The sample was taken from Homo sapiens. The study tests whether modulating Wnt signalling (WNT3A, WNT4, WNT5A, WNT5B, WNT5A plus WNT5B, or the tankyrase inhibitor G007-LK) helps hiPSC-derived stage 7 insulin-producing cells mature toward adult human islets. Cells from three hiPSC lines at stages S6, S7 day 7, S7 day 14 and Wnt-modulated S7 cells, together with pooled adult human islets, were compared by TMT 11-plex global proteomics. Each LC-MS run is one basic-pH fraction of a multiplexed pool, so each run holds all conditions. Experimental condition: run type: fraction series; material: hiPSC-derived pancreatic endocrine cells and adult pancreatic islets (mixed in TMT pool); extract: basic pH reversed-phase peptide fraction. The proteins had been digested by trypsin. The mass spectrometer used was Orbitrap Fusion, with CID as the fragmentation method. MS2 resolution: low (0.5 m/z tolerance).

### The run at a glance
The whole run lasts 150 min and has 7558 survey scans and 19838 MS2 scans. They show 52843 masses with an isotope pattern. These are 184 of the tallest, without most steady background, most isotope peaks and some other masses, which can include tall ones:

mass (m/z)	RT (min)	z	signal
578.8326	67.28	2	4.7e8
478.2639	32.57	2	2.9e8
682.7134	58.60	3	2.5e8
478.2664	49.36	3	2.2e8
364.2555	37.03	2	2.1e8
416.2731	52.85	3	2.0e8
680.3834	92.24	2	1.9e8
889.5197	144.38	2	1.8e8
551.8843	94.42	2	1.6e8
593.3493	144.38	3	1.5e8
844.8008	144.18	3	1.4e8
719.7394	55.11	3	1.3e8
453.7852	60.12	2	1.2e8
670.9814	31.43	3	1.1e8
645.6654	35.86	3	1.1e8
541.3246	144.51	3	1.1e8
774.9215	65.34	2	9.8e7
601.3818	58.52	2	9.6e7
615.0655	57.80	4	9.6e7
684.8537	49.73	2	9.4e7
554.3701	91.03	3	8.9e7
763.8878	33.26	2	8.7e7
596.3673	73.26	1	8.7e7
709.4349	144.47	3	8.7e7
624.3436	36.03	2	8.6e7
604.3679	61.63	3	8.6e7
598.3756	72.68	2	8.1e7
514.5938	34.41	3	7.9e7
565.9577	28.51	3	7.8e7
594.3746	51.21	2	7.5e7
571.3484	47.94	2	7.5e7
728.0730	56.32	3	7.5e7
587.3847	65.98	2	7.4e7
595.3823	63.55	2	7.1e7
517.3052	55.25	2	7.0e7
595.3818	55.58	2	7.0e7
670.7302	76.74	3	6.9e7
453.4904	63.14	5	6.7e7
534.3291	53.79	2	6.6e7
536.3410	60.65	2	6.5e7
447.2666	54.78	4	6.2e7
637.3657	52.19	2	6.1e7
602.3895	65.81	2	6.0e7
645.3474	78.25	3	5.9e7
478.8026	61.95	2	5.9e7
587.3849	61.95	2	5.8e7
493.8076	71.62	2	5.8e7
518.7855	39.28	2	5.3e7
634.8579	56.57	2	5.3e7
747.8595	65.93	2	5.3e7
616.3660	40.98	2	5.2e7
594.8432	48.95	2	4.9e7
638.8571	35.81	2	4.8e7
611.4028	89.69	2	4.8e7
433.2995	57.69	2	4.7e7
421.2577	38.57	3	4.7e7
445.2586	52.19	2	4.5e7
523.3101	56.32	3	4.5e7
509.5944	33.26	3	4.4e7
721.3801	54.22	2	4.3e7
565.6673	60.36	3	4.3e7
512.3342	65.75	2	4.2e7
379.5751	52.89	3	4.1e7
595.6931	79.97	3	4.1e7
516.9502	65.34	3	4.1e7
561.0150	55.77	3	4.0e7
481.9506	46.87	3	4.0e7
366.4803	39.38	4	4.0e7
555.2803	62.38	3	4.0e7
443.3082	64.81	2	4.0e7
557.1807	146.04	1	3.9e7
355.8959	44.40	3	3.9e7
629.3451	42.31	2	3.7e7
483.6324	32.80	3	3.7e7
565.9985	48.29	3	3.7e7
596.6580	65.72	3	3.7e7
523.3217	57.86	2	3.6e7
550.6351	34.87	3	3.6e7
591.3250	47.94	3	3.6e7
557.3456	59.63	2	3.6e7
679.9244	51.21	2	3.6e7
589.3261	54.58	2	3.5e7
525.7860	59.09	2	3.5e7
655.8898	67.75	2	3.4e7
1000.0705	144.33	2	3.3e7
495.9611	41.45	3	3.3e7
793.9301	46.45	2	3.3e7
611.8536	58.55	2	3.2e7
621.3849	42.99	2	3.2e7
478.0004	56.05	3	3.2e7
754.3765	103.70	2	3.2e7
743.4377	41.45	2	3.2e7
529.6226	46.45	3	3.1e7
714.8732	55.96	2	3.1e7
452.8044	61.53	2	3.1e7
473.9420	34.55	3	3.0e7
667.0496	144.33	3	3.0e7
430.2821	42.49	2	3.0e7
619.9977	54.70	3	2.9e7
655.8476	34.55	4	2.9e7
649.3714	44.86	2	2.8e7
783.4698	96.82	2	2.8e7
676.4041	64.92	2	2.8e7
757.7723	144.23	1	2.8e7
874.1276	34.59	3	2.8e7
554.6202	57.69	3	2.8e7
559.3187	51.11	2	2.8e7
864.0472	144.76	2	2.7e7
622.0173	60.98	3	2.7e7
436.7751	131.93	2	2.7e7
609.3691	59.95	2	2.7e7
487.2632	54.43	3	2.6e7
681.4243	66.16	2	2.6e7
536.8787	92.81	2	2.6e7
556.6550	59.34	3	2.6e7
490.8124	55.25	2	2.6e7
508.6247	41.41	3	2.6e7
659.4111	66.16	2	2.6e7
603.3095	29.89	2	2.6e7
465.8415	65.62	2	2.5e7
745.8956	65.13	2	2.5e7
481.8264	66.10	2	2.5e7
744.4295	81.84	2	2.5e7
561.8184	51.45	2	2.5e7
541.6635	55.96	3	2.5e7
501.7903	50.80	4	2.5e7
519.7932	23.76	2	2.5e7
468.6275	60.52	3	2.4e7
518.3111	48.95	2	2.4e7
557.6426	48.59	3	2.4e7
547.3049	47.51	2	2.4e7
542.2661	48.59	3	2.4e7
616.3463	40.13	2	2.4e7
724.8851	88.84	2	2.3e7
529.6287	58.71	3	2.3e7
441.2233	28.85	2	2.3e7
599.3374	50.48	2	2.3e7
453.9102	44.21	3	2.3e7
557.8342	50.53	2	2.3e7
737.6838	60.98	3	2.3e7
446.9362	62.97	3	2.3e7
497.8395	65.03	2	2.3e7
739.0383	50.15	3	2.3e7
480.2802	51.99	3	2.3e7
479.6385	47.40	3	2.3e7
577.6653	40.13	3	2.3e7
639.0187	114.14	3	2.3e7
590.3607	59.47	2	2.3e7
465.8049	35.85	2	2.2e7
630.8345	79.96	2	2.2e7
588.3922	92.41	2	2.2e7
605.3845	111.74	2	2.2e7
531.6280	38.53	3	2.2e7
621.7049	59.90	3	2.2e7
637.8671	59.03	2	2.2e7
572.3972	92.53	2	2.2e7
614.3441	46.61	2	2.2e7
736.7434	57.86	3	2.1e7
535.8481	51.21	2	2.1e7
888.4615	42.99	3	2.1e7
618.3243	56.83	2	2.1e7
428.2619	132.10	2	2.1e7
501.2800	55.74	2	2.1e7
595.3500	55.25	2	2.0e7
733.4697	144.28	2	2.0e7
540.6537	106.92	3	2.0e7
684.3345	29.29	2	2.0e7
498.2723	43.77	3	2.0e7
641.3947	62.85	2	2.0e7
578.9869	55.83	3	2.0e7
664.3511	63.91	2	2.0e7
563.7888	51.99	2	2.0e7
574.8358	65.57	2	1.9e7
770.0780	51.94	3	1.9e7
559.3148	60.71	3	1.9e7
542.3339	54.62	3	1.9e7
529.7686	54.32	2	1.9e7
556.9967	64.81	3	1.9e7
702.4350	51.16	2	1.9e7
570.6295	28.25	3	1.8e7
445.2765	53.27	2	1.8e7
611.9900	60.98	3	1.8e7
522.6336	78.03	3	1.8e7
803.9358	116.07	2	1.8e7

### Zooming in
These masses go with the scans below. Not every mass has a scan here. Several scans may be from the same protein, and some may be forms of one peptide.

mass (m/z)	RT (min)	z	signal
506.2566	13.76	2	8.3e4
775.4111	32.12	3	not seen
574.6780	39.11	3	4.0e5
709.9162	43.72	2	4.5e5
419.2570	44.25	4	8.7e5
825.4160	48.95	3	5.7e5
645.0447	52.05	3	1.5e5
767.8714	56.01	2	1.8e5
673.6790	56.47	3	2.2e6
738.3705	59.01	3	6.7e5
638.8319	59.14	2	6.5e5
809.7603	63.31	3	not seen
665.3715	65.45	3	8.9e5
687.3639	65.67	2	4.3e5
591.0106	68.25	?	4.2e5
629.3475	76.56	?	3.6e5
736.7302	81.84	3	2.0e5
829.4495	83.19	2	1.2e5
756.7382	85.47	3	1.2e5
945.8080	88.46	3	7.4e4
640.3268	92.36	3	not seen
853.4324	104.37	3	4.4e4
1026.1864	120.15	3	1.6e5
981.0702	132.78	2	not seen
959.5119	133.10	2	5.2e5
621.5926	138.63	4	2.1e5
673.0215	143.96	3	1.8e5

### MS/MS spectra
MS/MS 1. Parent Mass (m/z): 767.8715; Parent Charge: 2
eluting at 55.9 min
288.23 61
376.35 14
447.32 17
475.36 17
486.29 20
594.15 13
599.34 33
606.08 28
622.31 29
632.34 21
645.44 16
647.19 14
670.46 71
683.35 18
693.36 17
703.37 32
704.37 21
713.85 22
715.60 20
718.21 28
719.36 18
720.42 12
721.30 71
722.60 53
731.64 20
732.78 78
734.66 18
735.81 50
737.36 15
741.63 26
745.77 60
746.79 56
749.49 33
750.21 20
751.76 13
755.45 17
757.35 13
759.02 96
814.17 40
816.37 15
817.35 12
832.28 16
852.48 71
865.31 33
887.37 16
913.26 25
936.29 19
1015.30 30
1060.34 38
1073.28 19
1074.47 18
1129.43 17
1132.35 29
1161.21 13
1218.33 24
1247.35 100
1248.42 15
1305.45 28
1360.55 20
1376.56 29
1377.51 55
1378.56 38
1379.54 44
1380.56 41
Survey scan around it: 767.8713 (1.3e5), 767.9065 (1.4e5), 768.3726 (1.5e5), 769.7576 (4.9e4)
Peak labels: {"683.35": "y(5)", "814.17": "y(6)", "913.26": "y(7)", "1060.34": "y(8)", "1161.21": "y(9)", "1218.33": "y(10)", "475.36": "b(3)", "622.31": "b(4)", "721.30": "b(5)", "852.48": "b(6)", "1015.30": "b(7)", "1129.43": "b(8)", "1360.55": "b(10)", "703.37": "b(5)-H2O", "447.32": "a(3)", "594.15": "a(4)", "759.02": "prec-H2O++"}
Top hit: (tmt)-SGTFVMYNC(cam)AR (prob. 99%)
From: DALR anticodon-binding domain-containing protein 3 (DALRD3, Q5D0E6)

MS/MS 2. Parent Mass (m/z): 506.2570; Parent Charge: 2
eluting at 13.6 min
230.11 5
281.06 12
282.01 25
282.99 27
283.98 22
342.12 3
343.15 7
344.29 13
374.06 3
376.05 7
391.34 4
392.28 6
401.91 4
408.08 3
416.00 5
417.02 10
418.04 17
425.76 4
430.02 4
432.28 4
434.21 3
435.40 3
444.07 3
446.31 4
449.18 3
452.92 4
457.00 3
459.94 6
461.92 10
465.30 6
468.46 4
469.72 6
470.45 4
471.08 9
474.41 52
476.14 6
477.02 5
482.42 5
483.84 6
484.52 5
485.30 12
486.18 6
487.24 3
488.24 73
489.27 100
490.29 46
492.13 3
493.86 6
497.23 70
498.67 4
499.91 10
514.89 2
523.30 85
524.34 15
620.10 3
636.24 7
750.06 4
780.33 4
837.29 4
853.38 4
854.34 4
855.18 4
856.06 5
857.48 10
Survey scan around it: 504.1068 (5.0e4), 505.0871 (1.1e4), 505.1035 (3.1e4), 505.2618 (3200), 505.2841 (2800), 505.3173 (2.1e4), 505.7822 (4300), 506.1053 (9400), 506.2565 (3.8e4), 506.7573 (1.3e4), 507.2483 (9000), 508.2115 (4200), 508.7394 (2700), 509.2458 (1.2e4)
Peak labels: no ion series assigned
Top hit: not identified

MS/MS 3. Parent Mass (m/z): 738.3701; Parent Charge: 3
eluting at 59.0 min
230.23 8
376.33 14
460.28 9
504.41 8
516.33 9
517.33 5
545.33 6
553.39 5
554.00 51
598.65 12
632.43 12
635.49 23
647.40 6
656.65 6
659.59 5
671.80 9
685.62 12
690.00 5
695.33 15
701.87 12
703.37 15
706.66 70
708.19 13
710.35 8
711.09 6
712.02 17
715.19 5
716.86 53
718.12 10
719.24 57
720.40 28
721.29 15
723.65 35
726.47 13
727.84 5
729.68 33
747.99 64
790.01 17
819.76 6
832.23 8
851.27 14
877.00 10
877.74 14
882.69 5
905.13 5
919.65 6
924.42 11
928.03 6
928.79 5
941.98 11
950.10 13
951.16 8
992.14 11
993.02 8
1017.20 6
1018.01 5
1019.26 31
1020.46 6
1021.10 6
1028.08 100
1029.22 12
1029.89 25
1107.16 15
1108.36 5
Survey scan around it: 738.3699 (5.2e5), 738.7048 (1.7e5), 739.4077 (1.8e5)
Peak labels: {"376.33": "y(1)", "504.41": "y(2)", "635.49": "y(3)", "851.27": "y(5)", "747.99": "y(10)++", "877.74": "y(13)++", "941.98": "y(14)++", "460.28": "b(2)", "719.24": "b(5)", "832.23": "b(6)", "992.14": "b(7)", "632.43": "b(9)++", "790.01": "b(12)++", "554.00": "y(7)++ or b(8)++", "720.40": "b(5) isotope", "993.02": "b(7) isotope"}
Top hit: (tmt)-TEGSDLC(cam)DRVSEMQK(tmt) (prob. 99%)
From: Dolichyl-diphosphooligosaccharide--protein glycosyltransferase subunit 1 (RPN1, P04843)

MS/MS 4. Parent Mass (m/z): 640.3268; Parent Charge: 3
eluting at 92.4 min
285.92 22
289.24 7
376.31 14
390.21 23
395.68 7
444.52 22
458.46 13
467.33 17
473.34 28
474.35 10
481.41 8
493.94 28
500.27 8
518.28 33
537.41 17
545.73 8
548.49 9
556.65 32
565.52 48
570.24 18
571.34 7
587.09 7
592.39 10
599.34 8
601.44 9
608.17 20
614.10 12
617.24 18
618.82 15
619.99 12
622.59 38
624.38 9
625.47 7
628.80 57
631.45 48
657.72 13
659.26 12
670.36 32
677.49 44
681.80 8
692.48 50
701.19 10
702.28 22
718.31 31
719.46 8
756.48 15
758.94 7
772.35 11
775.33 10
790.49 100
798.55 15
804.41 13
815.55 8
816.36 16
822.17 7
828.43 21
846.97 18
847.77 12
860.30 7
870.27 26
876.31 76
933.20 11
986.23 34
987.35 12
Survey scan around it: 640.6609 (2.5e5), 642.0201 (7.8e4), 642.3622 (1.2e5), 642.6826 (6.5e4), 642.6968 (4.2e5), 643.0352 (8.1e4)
Peak labels: {"289.24": "y(2)", "390.21": "y(3)", "518.28": "y(4)", "631.45": "y(5)", "718.31": "y(6)", "467.33": "y(8)++", "565.52": "y(10)++", "659.26": "b(3)", "790.49": "b(4)", "395.68": "b(4)++", "537.41": "b(7)++", "601.44": "b(8)++", "500.27": "y(4)-H2O", "772.35": "b(4)-H2O", "692.48": "b(10)-H2O++", "719.46": "y(6) isotope"}
Top hit: (tmt)-WENMPVSQSLQTNR (prob. 99%)
From: Vacuolar protein-sorting-associated protein 36 (VPS36, Q86VN1)

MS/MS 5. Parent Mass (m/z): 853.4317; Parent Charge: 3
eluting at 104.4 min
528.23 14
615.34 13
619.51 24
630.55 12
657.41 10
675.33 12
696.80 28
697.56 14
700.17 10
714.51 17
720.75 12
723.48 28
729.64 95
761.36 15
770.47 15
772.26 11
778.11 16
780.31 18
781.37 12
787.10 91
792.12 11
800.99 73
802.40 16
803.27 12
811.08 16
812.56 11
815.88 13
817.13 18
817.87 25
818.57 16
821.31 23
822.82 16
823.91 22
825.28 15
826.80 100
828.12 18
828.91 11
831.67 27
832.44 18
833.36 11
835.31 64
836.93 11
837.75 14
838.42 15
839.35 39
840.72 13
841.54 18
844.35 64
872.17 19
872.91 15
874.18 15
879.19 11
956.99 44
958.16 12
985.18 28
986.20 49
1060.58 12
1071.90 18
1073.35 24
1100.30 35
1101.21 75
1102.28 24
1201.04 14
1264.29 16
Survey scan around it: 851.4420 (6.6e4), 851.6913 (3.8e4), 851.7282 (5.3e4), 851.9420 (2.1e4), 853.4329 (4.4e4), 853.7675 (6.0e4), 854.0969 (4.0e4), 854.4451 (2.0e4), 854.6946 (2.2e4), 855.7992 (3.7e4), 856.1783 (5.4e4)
Peak labels: {"800.99": "y(7)", "872.17": "y(8)", "985.18": "y(9)", "1100.30": "y(10)", "619.51": "y(11)++", "844.35": "y(15)++", "986.20": "b(7)", "1101.21": "b(8)", "1264.29": "b(9)", "879.19": "b(14)++", "1071.90": "b(18)++", "729.64": "b(11)++ or y(13)++", "787.10": "b(12)++ or y(14)++", "1102.28": "b(8) isotope"}
Top hit: (tmt)-NQALNTDN(deam)YGHDLASVQALQR (prob. 85%) or (tmt)-N(deam)QALNTDNYGHDLASVQALQR (prob. 5%)
The peaks do not settle the modification site.
From: Spectrin alpha chain, non-erythrocytic 1 (SPTAN1, Q13813)

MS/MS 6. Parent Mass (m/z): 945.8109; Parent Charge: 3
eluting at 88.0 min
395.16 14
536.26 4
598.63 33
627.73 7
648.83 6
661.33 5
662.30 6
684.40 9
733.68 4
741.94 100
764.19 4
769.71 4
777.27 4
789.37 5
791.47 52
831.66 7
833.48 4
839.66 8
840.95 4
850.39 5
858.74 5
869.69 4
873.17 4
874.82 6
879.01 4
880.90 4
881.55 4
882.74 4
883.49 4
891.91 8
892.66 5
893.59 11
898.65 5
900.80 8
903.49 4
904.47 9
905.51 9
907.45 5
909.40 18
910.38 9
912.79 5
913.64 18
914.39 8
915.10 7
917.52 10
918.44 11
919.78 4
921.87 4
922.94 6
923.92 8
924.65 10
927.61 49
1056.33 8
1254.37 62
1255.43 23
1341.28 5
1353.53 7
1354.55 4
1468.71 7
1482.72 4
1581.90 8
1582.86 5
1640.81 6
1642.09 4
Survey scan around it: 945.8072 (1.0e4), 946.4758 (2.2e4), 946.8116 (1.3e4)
Peak labels: {"536.26": "y(4)", "764.19": "y(6)", "893.59": "y(7)", "1056.33": "y(8)", "1254.37": "y(10)", "627.73": "y(10)++", "1353.53": "y(11)", "1468.71": "y(12)", "1640.81": "y(14)", "789.37": "b(3)", "395.16": "b(3)++", "917.52": "b(4)", "598.63": "b(6)++", "648.83": "b(7)++", "684.40": "b(8)++", "1482.72": "b(9)", "741.94": "b(9)++", "1581.90": "b(10)", "791.47": "b(10)++", "839.66": "b(11)++", "1255.43": "y(10) isotope", "1354.55": "y(11) isotope", "1582.86": "b(10) isotope"}
Top hit: (tmt)-K(tmt)SDQYDTADVPTYEEVTPYR (prob. 99%)
From: MAGUK p55 subfamily member 7 (MPP7, Q5T2T1)

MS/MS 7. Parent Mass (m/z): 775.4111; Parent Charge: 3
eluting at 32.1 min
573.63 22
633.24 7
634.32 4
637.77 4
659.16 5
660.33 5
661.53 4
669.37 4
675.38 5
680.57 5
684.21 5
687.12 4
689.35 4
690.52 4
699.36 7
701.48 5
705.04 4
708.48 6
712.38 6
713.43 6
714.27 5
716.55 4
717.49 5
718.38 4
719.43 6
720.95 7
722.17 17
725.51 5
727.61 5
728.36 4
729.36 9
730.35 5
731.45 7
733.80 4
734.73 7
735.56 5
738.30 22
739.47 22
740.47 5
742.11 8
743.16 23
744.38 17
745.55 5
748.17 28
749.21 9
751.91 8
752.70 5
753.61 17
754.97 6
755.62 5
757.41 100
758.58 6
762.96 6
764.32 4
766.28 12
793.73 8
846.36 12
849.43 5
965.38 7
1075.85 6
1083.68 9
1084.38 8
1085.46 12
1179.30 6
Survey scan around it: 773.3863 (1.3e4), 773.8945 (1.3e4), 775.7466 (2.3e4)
Peak labels: {"748.17": "y(4)", "849.43": "y(5)", "573.63": "b(7)++", "738.30": "b(10)++", "846.36": "b(12)++", "729.36": "b(10)-H2O++", "749.21": "y(4) isotope"}
Top hit: (tmt)-SVAGK(tmt)EDNTDTDQEK(tmt) (prob. 90%)
From: Kinesin-like protein KIF21A (KIF21A, Q7Z4S6)

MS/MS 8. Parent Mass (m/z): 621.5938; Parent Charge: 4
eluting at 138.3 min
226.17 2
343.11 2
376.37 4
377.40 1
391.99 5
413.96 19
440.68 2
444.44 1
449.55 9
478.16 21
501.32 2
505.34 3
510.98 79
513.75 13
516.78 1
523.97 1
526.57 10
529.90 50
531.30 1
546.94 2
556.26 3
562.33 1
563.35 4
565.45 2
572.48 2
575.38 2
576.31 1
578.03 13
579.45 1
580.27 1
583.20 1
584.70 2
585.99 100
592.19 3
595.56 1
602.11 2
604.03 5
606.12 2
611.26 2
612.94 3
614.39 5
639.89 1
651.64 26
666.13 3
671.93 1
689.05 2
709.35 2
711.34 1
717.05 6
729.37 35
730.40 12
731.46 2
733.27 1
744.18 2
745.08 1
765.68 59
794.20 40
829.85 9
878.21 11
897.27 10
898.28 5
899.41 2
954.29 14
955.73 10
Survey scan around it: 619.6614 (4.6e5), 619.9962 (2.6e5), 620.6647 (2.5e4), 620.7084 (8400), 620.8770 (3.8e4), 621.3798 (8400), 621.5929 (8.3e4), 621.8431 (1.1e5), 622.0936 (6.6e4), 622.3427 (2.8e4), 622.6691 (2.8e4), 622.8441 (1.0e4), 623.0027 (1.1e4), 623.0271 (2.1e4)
Peak labels: {"578.03": "y(8)++", "651.64": "y(9)++", "765.68": "y(11)++", "529.90": "y(12)+++", "829.85": "y(13)++", "878.21": "y(14)++", "614.39": "b(4)", "729.37": "b(5)", "954.29": "b(8)", "526.57": "b(9)++", "449.55": "y(5)++ or b(7)++", "794.20": "y(12)++ or b(14)++", "897.27": "y(5) or b(7)", "730.40": "b(5) isotope"}
Top hit: (tmt)-ITGLDPAGPMFEGADIHK(tmt)R (prob. 99%)
From: Endothelial lipase (LIPG, Q9Y5X9)

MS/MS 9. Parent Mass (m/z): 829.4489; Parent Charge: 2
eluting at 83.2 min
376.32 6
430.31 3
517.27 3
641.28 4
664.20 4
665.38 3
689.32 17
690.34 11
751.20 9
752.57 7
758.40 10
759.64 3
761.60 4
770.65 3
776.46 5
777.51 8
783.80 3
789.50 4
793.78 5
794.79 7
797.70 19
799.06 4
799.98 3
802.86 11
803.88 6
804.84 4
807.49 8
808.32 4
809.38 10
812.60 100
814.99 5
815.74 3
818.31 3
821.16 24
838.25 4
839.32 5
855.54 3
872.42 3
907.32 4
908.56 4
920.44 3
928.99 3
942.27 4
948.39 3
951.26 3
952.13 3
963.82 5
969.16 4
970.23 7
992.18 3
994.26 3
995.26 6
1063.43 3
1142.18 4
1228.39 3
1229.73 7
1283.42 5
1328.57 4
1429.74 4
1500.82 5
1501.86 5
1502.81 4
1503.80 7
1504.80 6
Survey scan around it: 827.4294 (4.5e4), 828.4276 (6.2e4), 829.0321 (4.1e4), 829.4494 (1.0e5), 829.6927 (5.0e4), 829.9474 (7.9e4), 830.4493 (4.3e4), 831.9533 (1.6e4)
Peak labels: {"376.32": "y(1)", "689.32": "y(4)", "907.32": "y(6)", "430.31": "b(2)", "517.27": "b(3)", "751.20": "b(5)", "838.25": "b(6)"}
Top hit: (tmt)-TVSFSSMPSEK(tmt) (prob. 99%)
From: Inactive phospholipase C-like protein 1 (PLCL1, Q15111)

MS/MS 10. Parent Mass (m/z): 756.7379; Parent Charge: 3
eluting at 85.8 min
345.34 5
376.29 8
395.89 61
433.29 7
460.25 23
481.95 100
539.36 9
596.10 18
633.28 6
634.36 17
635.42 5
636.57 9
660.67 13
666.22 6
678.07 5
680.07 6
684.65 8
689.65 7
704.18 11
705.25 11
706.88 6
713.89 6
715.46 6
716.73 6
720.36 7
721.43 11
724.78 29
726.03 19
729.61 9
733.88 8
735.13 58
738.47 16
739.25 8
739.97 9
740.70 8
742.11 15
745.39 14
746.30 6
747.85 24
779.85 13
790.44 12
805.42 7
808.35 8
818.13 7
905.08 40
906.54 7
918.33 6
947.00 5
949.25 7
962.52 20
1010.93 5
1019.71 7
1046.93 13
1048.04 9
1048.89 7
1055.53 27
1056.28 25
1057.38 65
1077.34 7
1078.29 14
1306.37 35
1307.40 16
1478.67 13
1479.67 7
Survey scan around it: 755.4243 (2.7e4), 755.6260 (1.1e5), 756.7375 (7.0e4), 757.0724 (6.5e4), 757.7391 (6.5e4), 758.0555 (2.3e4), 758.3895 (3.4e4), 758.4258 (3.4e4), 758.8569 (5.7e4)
Peak labels: {"376.29": "y(1)", "433.29": "y(2)", "790.44": "y(3)", "395.89": "y(3)++", "962.52": "y(5)", "481.95": "y(5)++", "539.36": "y(6)++", "660.67": "y(8)++", "905.08": "y(13)++", "345.34": "b(1)", "460.25": "b(2)", "705.25": "b(5)", "949.25": "b(7)", "1078.29": "b(8)", "1306.37": "b(10)", "1478.67": "b(12)", "739.97": "b(12)++", "918.33": "b(13)++", "947.00": "b(14)++", "596.10": "y(7)++ or b(9)++", "1307.40": "b(10) isotope", "1479.67": "b(12) isotope"}
Top hit: (tmt)-DDGSTLMEIDGDK(tmt)GK(tmt) (prob. 99%)
From: Actin-like protein 6A (ACTL6A, O96019)

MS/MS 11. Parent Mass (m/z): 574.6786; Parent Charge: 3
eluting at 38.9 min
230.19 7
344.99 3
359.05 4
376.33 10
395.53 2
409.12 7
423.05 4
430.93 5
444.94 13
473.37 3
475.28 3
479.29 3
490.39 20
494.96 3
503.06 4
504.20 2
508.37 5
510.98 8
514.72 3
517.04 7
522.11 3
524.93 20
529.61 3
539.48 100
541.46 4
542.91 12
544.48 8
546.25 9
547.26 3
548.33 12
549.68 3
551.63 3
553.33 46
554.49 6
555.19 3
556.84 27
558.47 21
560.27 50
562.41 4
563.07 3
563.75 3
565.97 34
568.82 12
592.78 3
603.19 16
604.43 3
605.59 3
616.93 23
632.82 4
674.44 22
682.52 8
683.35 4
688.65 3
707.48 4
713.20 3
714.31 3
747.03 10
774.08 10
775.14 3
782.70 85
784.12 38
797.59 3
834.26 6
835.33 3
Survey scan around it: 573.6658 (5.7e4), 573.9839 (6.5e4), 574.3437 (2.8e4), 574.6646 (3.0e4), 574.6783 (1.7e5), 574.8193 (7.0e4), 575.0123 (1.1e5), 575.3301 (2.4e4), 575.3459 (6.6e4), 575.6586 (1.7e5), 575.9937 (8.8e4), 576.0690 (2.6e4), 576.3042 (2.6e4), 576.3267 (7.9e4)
Peak labels: {"376.33": "y(1)", "490.39": "y(2)", "603.19": "y(3)", "674.44": "y(4)", "682.52": "y(8)++", "444.94": "b(4)++", "524.93": "b(5)++", "560.27": "b(6)++", "616.93": "b(7)++", "568.82": "prec-H2O+++"}
Top hit: (tmt)-EK(tmt)TAC(cam)AINK(tmt) (prob. 99%)
From: Protein FAM98B (FAM98B, Q52LJ0) (or a close relative)

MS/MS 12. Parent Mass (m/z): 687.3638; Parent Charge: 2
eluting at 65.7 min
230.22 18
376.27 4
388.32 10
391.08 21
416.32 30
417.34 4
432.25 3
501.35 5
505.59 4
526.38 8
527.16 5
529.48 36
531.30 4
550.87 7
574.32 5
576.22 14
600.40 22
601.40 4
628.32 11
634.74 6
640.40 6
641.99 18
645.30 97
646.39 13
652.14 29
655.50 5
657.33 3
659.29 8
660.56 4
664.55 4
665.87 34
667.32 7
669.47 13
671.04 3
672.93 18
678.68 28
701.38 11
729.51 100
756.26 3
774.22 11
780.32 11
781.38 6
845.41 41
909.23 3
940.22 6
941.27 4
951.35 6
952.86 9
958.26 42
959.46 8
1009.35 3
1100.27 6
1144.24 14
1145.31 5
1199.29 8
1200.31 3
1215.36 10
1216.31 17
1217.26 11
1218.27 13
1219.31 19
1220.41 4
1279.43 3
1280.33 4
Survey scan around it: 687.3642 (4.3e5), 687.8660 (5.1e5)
Peak labels: {"645.30": "y(5)", "774.22": "y(6)", "845.41": "y(7)", "958.26": "y(8)", "416.32": "b(1)", "529.48": "b(2)", "600.40": "b(3)", "729.51": "b(4)", "531.30": "y(4)-NH3", "628.32": "y(5)-NH3", "756.26": "y(6)-H2O", "388.32": "a(1)", "501.35": "a(2)", "678.68": "prec-H2O++", "601.40": "b(3) isotope", "646.39": "y(5) isotope"}
Top hit: (tmt)-WLAEPNC(cam)VR (prob. 99%)
From: ATP-dependent RNA helicase DDX51 (DDX51, Q8N8A6)

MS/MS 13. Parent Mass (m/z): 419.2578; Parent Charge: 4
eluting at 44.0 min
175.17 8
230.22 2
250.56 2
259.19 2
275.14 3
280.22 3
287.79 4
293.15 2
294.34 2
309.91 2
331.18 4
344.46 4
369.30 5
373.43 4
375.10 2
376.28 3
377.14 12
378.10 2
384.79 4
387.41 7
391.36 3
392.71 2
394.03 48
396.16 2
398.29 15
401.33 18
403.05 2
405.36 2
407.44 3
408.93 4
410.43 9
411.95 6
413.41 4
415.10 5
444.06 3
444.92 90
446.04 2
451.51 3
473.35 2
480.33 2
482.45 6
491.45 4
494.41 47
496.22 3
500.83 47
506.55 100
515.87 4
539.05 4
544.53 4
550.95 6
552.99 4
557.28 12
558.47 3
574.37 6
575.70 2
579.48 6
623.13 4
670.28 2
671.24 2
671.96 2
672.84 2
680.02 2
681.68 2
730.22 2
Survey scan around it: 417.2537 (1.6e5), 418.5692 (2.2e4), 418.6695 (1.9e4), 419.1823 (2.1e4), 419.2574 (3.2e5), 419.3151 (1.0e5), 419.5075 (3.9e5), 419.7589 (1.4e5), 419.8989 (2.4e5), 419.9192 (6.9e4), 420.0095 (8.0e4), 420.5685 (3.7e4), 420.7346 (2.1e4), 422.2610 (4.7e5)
Peak labels: {"175.17": "y(1)", "331.18": "y(2)", "574.37": "y(5)", "287.79": "y(5)++", "394.03": "y(7)++", "515.87": "y(9)++", "444.92": "b(4)++", "494.41": "b(5)++", "500.83": "b(10)+++", "557.28": "y(5)-NH3", "558.47": "y(5)-NH3 isotope"}
Top hit: (tmt)-K(tmt)GEDVLGSVRR (prob. 99%)
From: Methionine--tRNA ligase, cytoplasmic (MARS1, P56192)

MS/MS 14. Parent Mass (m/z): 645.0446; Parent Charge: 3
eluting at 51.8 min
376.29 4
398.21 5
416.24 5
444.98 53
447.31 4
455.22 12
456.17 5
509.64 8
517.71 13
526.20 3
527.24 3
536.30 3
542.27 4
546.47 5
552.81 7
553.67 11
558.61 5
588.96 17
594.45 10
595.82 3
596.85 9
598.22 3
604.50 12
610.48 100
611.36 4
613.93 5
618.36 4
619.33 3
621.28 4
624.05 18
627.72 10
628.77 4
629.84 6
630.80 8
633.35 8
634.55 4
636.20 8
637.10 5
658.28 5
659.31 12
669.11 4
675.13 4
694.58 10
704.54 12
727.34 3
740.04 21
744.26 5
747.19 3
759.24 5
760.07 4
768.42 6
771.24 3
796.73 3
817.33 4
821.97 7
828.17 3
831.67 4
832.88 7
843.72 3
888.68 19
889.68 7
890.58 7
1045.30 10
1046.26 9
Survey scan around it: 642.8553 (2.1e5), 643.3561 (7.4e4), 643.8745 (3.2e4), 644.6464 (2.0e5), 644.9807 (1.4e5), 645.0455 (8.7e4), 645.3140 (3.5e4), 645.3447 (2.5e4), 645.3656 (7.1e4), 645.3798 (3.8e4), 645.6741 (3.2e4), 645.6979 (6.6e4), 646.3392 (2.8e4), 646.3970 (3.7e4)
Peak labels: {"376.29": "y(1)", "447.31": "y(2)", "546.47": "y(3)", "416.24": "b(2)", "888.68": "b(4)", "444.98": "b(4)++", "594.45": "b(7)++", "694.58": "b(9)++", "398.21": "b(2)-H2O", "889.68": "b(4) isotope"}
Top hit: (tmt)-ADK(tmt)N(deam)EVAAEVAK(tmt) (prob. 99%)
From: Methionine--tRNA ligase, cytoplasmic (MARS1, P56192)

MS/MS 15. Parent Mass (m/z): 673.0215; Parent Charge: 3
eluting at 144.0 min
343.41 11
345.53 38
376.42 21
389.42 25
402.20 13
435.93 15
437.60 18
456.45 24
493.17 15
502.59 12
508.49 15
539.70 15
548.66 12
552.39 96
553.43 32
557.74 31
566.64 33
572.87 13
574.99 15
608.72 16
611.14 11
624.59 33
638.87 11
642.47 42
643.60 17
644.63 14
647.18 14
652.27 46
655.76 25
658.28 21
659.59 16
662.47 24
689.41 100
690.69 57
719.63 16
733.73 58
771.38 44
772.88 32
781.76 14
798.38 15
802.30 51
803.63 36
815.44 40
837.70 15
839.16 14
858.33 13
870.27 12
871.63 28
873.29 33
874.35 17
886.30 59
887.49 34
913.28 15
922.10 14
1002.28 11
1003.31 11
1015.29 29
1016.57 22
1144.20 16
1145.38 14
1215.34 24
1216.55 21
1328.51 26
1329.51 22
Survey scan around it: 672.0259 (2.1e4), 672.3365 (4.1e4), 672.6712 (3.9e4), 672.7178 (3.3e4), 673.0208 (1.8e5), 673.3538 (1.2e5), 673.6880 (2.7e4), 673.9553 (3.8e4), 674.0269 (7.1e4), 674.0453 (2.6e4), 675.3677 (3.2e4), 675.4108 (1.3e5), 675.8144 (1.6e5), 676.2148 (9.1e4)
Peak labels: {"552.39": "y(4)", "689.41": "y(5)", "802.30": "y(6)", "873.29": "y(7)", "437.60": "y(7)++", "1002.28": "y(8)", "566.64": "y(9)++", "781.76": "y(13)++", "837.70": "y(14)++", "642.47": "b(4)", "771.38": "b(5)", "886.30": "b(6)", "1015.29": "b(7)", "508.49": "b(7)++", "572.87": "b(8)++", "1215.34": "b(9)", "608.72": "b(9)++", "1328.51": "b(10)", "733.73": "b(11)++", "871.63": "b(13)++", "922.10": "b(14)++", "655.76": "b(10)-H2O++", "858.33": "a(6)", "553.43": "y(4) isotope", "643.60": "b(4) isotope", "874.35": "y(7) isotope", "887.49": "b(6) isotope", "1329.51": "b(10) isotope"}
Top hit: (tmt)-LLGEEDEEALHYLTR (prob. 99%)
From: Protein SET (SET, Q01105)

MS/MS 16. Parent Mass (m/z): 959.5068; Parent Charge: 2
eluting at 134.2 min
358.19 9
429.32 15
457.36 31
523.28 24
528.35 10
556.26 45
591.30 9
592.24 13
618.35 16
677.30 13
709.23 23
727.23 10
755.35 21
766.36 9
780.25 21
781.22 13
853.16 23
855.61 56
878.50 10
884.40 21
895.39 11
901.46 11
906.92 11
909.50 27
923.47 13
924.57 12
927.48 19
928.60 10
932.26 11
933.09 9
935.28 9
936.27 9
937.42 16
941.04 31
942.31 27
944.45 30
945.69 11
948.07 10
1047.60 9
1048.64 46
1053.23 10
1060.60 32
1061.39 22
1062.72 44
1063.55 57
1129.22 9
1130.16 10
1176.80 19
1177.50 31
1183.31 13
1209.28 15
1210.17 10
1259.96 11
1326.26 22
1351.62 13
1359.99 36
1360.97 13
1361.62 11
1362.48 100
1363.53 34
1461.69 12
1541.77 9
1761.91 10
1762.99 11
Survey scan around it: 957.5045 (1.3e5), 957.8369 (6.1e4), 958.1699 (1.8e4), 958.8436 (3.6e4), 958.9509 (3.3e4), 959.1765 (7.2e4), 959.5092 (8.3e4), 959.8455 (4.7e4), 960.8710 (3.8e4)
Peak labels: {"709.23": "y(5)", "853.16": "y(7)", "1362.48": "y(12)", "1461.69": "y(13)", "457.36": "b(3)", "556.26": "b(4)", "935.28": "y(8)-NH3", "1047.60": "b(9)-H2O", "1351.62": "b(12)-H2O", "429.32": "a(3)", "528.35": "a(4)", "766.36": "b(6) or y(6)", "1363.53": "y(12) isotope"}
Top hit: (tmt)-GGLVPLAEVSGC(cam)C(cam)TLR (prob. 90%)
From: Sphingosine kinase 2 (SPHK2, Q9NRA0)

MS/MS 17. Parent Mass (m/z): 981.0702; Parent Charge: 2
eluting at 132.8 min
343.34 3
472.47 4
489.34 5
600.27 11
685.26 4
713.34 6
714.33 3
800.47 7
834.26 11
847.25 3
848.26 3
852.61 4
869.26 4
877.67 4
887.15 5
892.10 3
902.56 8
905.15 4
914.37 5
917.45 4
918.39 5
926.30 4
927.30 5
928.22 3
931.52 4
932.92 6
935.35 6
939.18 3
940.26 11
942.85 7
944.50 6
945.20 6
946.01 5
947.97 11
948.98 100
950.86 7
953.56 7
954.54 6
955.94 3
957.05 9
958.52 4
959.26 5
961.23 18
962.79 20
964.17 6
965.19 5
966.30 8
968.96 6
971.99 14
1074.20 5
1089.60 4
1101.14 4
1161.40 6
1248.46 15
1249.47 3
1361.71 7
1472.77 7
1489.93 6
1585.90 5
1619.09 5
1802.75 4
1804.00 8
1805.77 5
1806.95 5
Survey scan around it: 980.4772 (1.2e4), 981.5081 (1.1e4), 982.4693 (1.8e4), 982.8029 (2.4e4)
Peak labels: {"489.34": "y(2)", "961.23": "y(6)", "1248.46": "y(9)", "1361.71": "y(10)", "1489.93": "y(11)", "343.34": "b(1)", "600.27": "b(3)", "713.34": "b(4)", "800.47": "b(5)", "1585.90": "b(12)", "944.50": "y(6)-NH3", "869.26": "b(6)-H2O", "685.26": "a(4)", "971.99": "prec-H2O++", "714.33": "b(4) isotope", "1249.47": "y(9) isotope"}
Top hit: (tmt)-IEQISSITNQELK(tmt) (prob. 99%)
From: Intraflagellar transport protein 74 homolog (IFT74, Q96LB3)

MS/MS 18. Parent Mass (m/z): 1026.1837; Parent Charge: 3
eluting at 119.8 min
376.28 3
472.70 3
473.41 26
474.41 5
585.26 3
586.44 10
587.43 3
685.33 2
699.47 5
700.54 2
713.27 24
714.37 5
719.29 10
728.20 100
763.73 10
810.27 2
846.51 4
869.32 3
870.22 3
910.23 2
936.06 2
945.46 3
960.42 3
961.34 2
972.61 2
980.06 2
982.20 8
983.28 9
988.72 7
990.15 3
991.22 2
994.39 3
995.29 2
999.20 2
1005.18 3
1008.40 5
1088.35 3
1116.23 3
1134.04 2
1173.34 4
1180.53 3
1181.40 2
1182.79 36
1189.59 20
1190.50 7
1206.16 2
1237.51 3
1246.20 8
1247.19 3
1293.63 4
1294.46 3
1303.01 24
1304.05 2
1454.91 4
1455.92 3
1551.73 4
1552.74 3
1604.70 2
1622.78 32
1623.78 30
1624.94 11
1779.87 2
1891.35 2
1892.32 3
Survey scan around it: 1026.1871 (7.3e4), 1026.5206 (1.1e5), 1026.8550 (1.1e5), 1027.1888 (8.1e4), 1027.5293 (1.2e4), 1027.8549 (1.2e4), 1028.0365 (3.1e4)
Peak labels: {"376.28": "y(1)", "473.41": "y(2)", "586.44": "y(3)", "699.47": "y(4)", "846.51": "y(5)", "1454.91": "y(11)", "728.20": "y(11)++", "763.73": "y(12)++", "1134.04": "y(19)++", "1182.79": "y(20)++", "585.26": "b(5)", "713.27": "b(6)", "810.27": "b(7)", "1293.63": "b(12)", "1551.73": "b(14)", "1622.78": "b(15)", "1116.23": "b(21)++", "1246.20": "b(23)++", "1303.01": "b(24)++", "1604.70": "b(15)-H2O", "1180.53": "b(22)-H2O++", "685.33": "a(6)", "1189.59": "b(22)++ or b(11)-NH3", "474.41": "y(2) isotope", "587.43": "y(3) isotope", "700.54": "y(4) isotope", "714.37": "b(6) isotope", "1294.46": "b(12) isotope", "1455.92": "y(11) isotope", "1552.74": "b(14) isotope", "1623.78": "b(15) isotope"}
Top hit: (ac)-AEGERQPPPDSSEEAPPATQNFIIPK(tmt) (prob. 99%)
From: Serine/threonine-protein phosphatase 2A activator (PTPA, Q15257)

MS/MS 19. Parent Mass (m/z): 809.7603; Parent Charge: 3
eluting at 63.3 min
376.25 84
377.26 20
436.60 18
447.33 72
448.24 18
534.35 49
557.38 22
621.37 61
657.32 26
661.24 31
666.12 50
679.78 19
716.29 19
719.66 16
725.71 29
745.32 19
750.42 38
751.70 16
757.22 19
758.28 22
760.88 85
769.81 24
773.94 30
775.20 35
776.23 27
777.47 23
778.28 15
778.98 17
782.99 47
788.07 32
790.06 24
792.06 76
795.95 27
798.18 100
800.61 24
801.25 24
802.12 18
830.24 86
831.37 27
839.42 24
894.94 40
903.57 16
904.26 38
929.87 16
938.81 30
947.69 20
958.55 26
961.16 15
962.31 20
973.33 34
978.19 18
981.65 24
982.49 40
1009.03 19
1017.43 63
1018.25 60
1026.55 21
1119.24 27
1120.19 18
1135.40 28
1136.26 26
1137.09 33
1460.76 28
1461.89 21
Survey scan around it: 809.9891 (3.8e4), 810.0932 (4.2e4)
Peak labels: {"376.25": "y(1)", "447.33": "y(2)", "534.35": "y(3)", "621.37": "y(4)", "750.42": "y(5)", "557.38": "b(3)", "725.71": "b(13)++", "782.99": "b(14)++", "839.42": "b(15)++", "904.26": "b(16)++", "947.69": "b(17)++", "1026.55": "b(19)++", "666.12": "b(12)-H2O++", "773.94": "b(14)-H2O++", "894.94": "b(16)-H2O++", "1017.43": "b(19)-H2O++", "377.26": "y(1) isotope", "448.24": "y(2) isotope"}
Top hit: (tmt)-NNVSSVSTTGTATDLESSAK(tmt) (prob. 99%)
From: Histone-lysine N-methyltransferase 2A (KMT2A, Q03164)

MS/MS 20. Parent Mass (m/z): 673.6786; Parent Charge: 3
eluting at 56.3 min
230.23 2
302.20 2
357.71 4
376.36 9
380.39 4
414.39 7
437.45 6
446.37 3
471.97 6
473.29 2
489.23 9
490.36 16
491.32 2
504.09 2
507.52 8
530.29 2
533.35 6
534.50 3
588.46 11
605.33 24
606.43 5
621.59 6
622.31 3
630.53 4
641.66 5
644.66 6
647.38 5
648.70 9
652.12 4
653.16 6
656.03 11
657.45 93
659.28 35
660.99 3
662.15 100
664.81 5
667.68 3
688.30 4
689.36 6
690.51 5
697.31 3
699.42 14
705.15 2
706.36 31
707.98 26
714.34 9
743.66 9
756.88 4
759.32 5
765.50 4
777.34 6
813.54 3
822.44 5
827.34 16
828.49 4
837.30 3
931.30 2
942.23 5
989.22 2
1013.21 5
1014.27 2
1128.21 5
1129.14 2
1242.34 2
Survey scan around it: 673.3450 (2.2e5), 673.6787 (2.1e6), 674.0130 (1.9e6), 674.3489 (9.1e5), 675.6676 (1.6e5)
Peak labels: {"376.36": "y(1)", "490.36": "y(2)", "605.33": "y(3)", "706.36": "y(4)", "777.34": "y(5)", "489.23": "b(2)", "714.34": "b(4)", "827.34": "b(5)", "657.45": "b(10)++", "707.98": "b(11)++", "765.50": "b(12)++", "822.44": "b(13)++", "473.29": "y(2)-NH3", "689.36": "y(4)-NH3", "697.31": "b(4)-NH3", "648.70": "b(10)-H2O++ or b(10)-NH3++", "491.32": "y(2) isotope", "606.43": "y(3) isotope", "828.49": "b(5) isotope"}
Top hit: (tmt)-VC(cam)PQIDADNATDNK(tmt) (prob. 99%)
From: Kinesin-like protein KIF21A (KIF21A, Q7Z4S6)

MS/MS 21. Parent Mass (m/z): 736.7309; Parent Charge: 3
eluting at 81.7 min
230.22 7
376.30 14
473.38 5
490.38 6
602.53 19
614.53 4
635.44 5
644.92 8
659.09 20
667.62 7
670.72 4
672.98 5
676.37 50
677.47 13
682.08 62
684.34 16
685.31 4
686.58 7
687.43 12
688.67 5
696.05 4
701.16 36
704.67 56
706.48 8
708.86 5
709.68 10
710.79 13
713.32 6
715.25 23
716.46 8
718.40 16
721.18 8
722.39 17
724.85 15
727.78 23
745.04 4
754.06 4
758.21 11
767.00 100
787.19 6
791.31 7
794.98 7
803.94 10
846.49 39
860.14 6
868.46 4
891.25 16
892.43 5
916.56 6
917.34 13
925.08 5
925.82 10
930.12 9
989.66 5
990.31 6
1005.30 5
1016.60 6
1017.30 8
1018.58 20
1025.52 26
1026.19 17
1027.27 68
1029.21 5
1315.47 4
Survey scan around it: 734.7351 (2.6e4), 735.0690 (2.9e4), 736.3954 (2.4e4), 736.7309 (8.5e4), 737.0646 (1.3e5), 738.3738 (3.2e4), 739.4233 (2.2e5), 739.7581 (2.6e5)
Peak labels: {"376.30": "y(1)", "490.38": "y(2)", "676.37": "y(3)", "791.31": "y(4)", "682.08": "y(7)++", "803.94": "y(9)++", "868.46": "y(10)++", "925.82": "y(11)++", "846.49": "b(5)", "659.09": "b(7)++", "709.68": "b(8)++", "767.00": "b(9)++", "917.34": "b(11)++", "672.98": "y(7)-H2O++", "794.98": "y(9)-H2O++", "713.32": "b(4)-H2O", "758.21": "b(9)-H2O++", "602.53": "b(6)++ or b(3)", "677.47": "y(3) isotope"}
Top hit: (tmt)-ENEEDK(tmt)LTDWNK(tmt) (prob. 99%)
From: RNA-binding protein 6 (RBM6, P78332)

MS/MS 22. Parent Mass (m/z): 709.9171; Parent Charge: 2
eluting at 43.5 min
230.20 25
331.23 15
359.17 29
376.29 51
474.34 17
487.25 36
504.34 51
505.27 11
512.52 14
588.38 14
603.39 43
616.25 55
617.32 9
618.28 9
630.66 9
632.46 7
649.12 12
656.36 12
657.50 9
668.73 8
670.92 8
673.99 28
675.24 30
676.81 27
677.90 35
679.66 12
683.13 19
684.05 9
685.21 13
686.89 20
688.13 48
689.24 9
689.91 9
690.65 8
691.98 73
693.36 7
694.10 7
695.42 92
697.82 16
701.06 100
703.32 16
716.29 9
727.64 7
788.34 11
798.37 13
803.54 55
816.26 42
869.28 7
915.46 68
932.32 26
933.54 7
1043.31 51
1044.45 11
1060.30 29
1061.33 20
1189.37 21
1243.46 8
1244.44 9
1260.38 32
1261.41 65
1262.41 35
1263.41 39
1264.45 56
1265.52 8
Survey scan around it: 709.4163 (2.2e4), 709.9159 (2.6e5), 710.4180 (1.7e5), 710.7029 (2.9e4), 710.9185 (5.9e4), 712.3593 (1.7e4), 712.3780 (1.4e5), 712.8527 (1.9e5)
Peak labels: {"376.29": "y(1)", "504.34": "y(2)", "603.39": "y(3)", "803.54": "y(5)", "359.17": "b(1)", "487.25": "b(2)", "616.25": "b(3)", "703.32": "b(4)", "816.26": "b(5)", "915.46": "b(6)", "685.21": "b(4)-H2O", "798.37": "b(5)-H2O", "331.23": "a(1)", "588.38": "a(3)", "701.06": "prec-H2O++", "505.27": "y(2) isotope", "617.32": "b(3) isotope"}
Top hit: (tmt)-EQESLVQK(tmt) (prob. 99%)
From: ATP-dependent RNA helicase DDX51 (DDX51, Q8N8A6)

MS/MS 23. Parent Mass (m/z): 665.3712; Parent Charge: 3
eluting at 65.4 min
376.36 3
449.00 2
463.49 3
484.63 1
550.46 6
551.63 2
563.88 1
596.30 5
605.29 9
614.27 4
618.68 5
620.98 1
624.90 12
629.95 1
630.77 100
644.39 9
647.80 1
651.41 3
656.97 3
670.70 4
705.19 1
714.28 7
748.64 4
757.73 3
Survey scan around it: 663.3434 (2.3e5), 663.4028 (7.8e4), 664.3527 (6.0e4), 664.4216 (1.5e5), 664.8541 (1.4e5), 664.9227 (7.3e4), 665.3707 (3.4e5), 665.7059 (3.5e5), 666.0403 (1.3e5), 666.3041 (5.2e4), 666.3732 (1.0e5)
Peak labels: no ion series assigned
Top hit: no confident match

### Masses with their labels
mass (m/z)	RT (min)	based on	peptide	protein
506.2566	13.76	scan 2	no label	-
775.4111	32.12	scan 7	(tmt)-SVAGK(tmt)EDNTDTDQEK(tmt)	KIF21A
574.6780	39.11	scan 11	(tmt)-EK(tmt)TAC(cam)AINK(tmt)	FAM98B (or a close relative)
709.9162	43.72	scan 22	(tmt)-EQESLVQK(tmt)	DDX51
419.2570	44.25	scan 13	(tmt)-K(tmt)GEDVLGSVRR	MARS1
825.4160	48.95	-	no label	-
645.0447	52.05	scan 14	(tmt)-ADK(tmt)N(deam)EVAAEVAK(tmt)	MARS1
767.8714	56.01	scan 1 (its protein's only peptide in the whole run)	(tmt)-SGTFVMYNC(cam)AR	DALRD3 (rests on one peptide)
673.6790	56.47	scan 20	(tmt)-VC(cam)PQIDADNATDNK(tmt)	KIF21A
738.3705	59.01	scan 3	(tmt)-TEGSDLC(cam)DRVSEMQK(tmt)	RPN1
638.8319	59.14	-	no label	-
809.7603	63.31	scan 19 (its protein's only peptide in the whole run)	(tmt)-NNVSSVSTTGTATDLESSAK(tmt)	KMT2A (rests on one peptide)
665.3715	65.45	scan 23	no label	-
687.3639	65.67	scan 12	(tmt)-WLAEPNC(cam)VR	DDX51
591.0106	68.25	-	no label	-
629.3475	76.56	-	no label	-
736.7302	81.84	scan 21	(tmt)-ENEEDK(tmt)LTDWNK(tmt)	RBM6
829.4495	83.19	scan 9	(tmt)-TVSFSSMPSEK(tmt)	PLCL1
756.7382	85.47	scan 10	(tmt)-DDGSTLMEIDGDK(tmt)GK(tmt)	ACTL6A
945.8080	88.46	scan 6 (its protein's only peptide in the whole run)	(tmt)-K(tmt)SDQYDTADVPTYEEVTPYR	MPP7 (rests on one peptide)
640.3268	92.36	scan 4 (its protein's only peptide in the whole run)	(tmt)-WENMPVSQSLQTNR	VPS36 (rests on one peptide)
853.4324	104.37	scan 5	(tmt)-NQALNTDN(deam)YGHDLASVQALQR (site uncertain)	SPTAN1
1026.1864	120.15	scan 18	(ac)-AEGERQPPPDSSEEAPPATQNFIIPK(tmt)	PTPA
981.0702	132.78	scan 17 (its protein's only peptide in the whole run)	(tmt)-IEQISSITNQELK(tmt)	IFT74 (rests on one peptide)
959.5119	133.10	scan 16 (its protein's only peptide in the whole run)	(tmt)-GGLVPLAEVSGC(cam)C(cam)TLR	SPHK2 (rests on one peptide)
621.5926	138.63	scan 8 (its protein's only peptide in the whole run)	(tmt)-ITGLDPAGPMFEGADIHK(tmt)R	LIPG (rests on one peptide)
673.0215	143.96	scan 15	(tmt)-LLGEEDEEALHYLTR	SET

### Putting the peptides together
- Scans 7 and 20: 2 peptides of Kinesin-like protein KIF21A (KIF21A, Q7Z4S6). These scans cover residues 239-252 and 571-585 of its 1674 residues.
- Scans 12 and 22: 2 peptides of ATP-dependent RNA helicase DDX51 (DDX51, Q8N8A6). These scans cover residues 181-189 and 324-331 of its 666 residues.
- Scans 13 and 14: 2 peptides of Methionine--tRNA ligase, cytoplasmic (MARS1, P56192). These scans cover residues 109-119 and 864-875 of its 900 residues.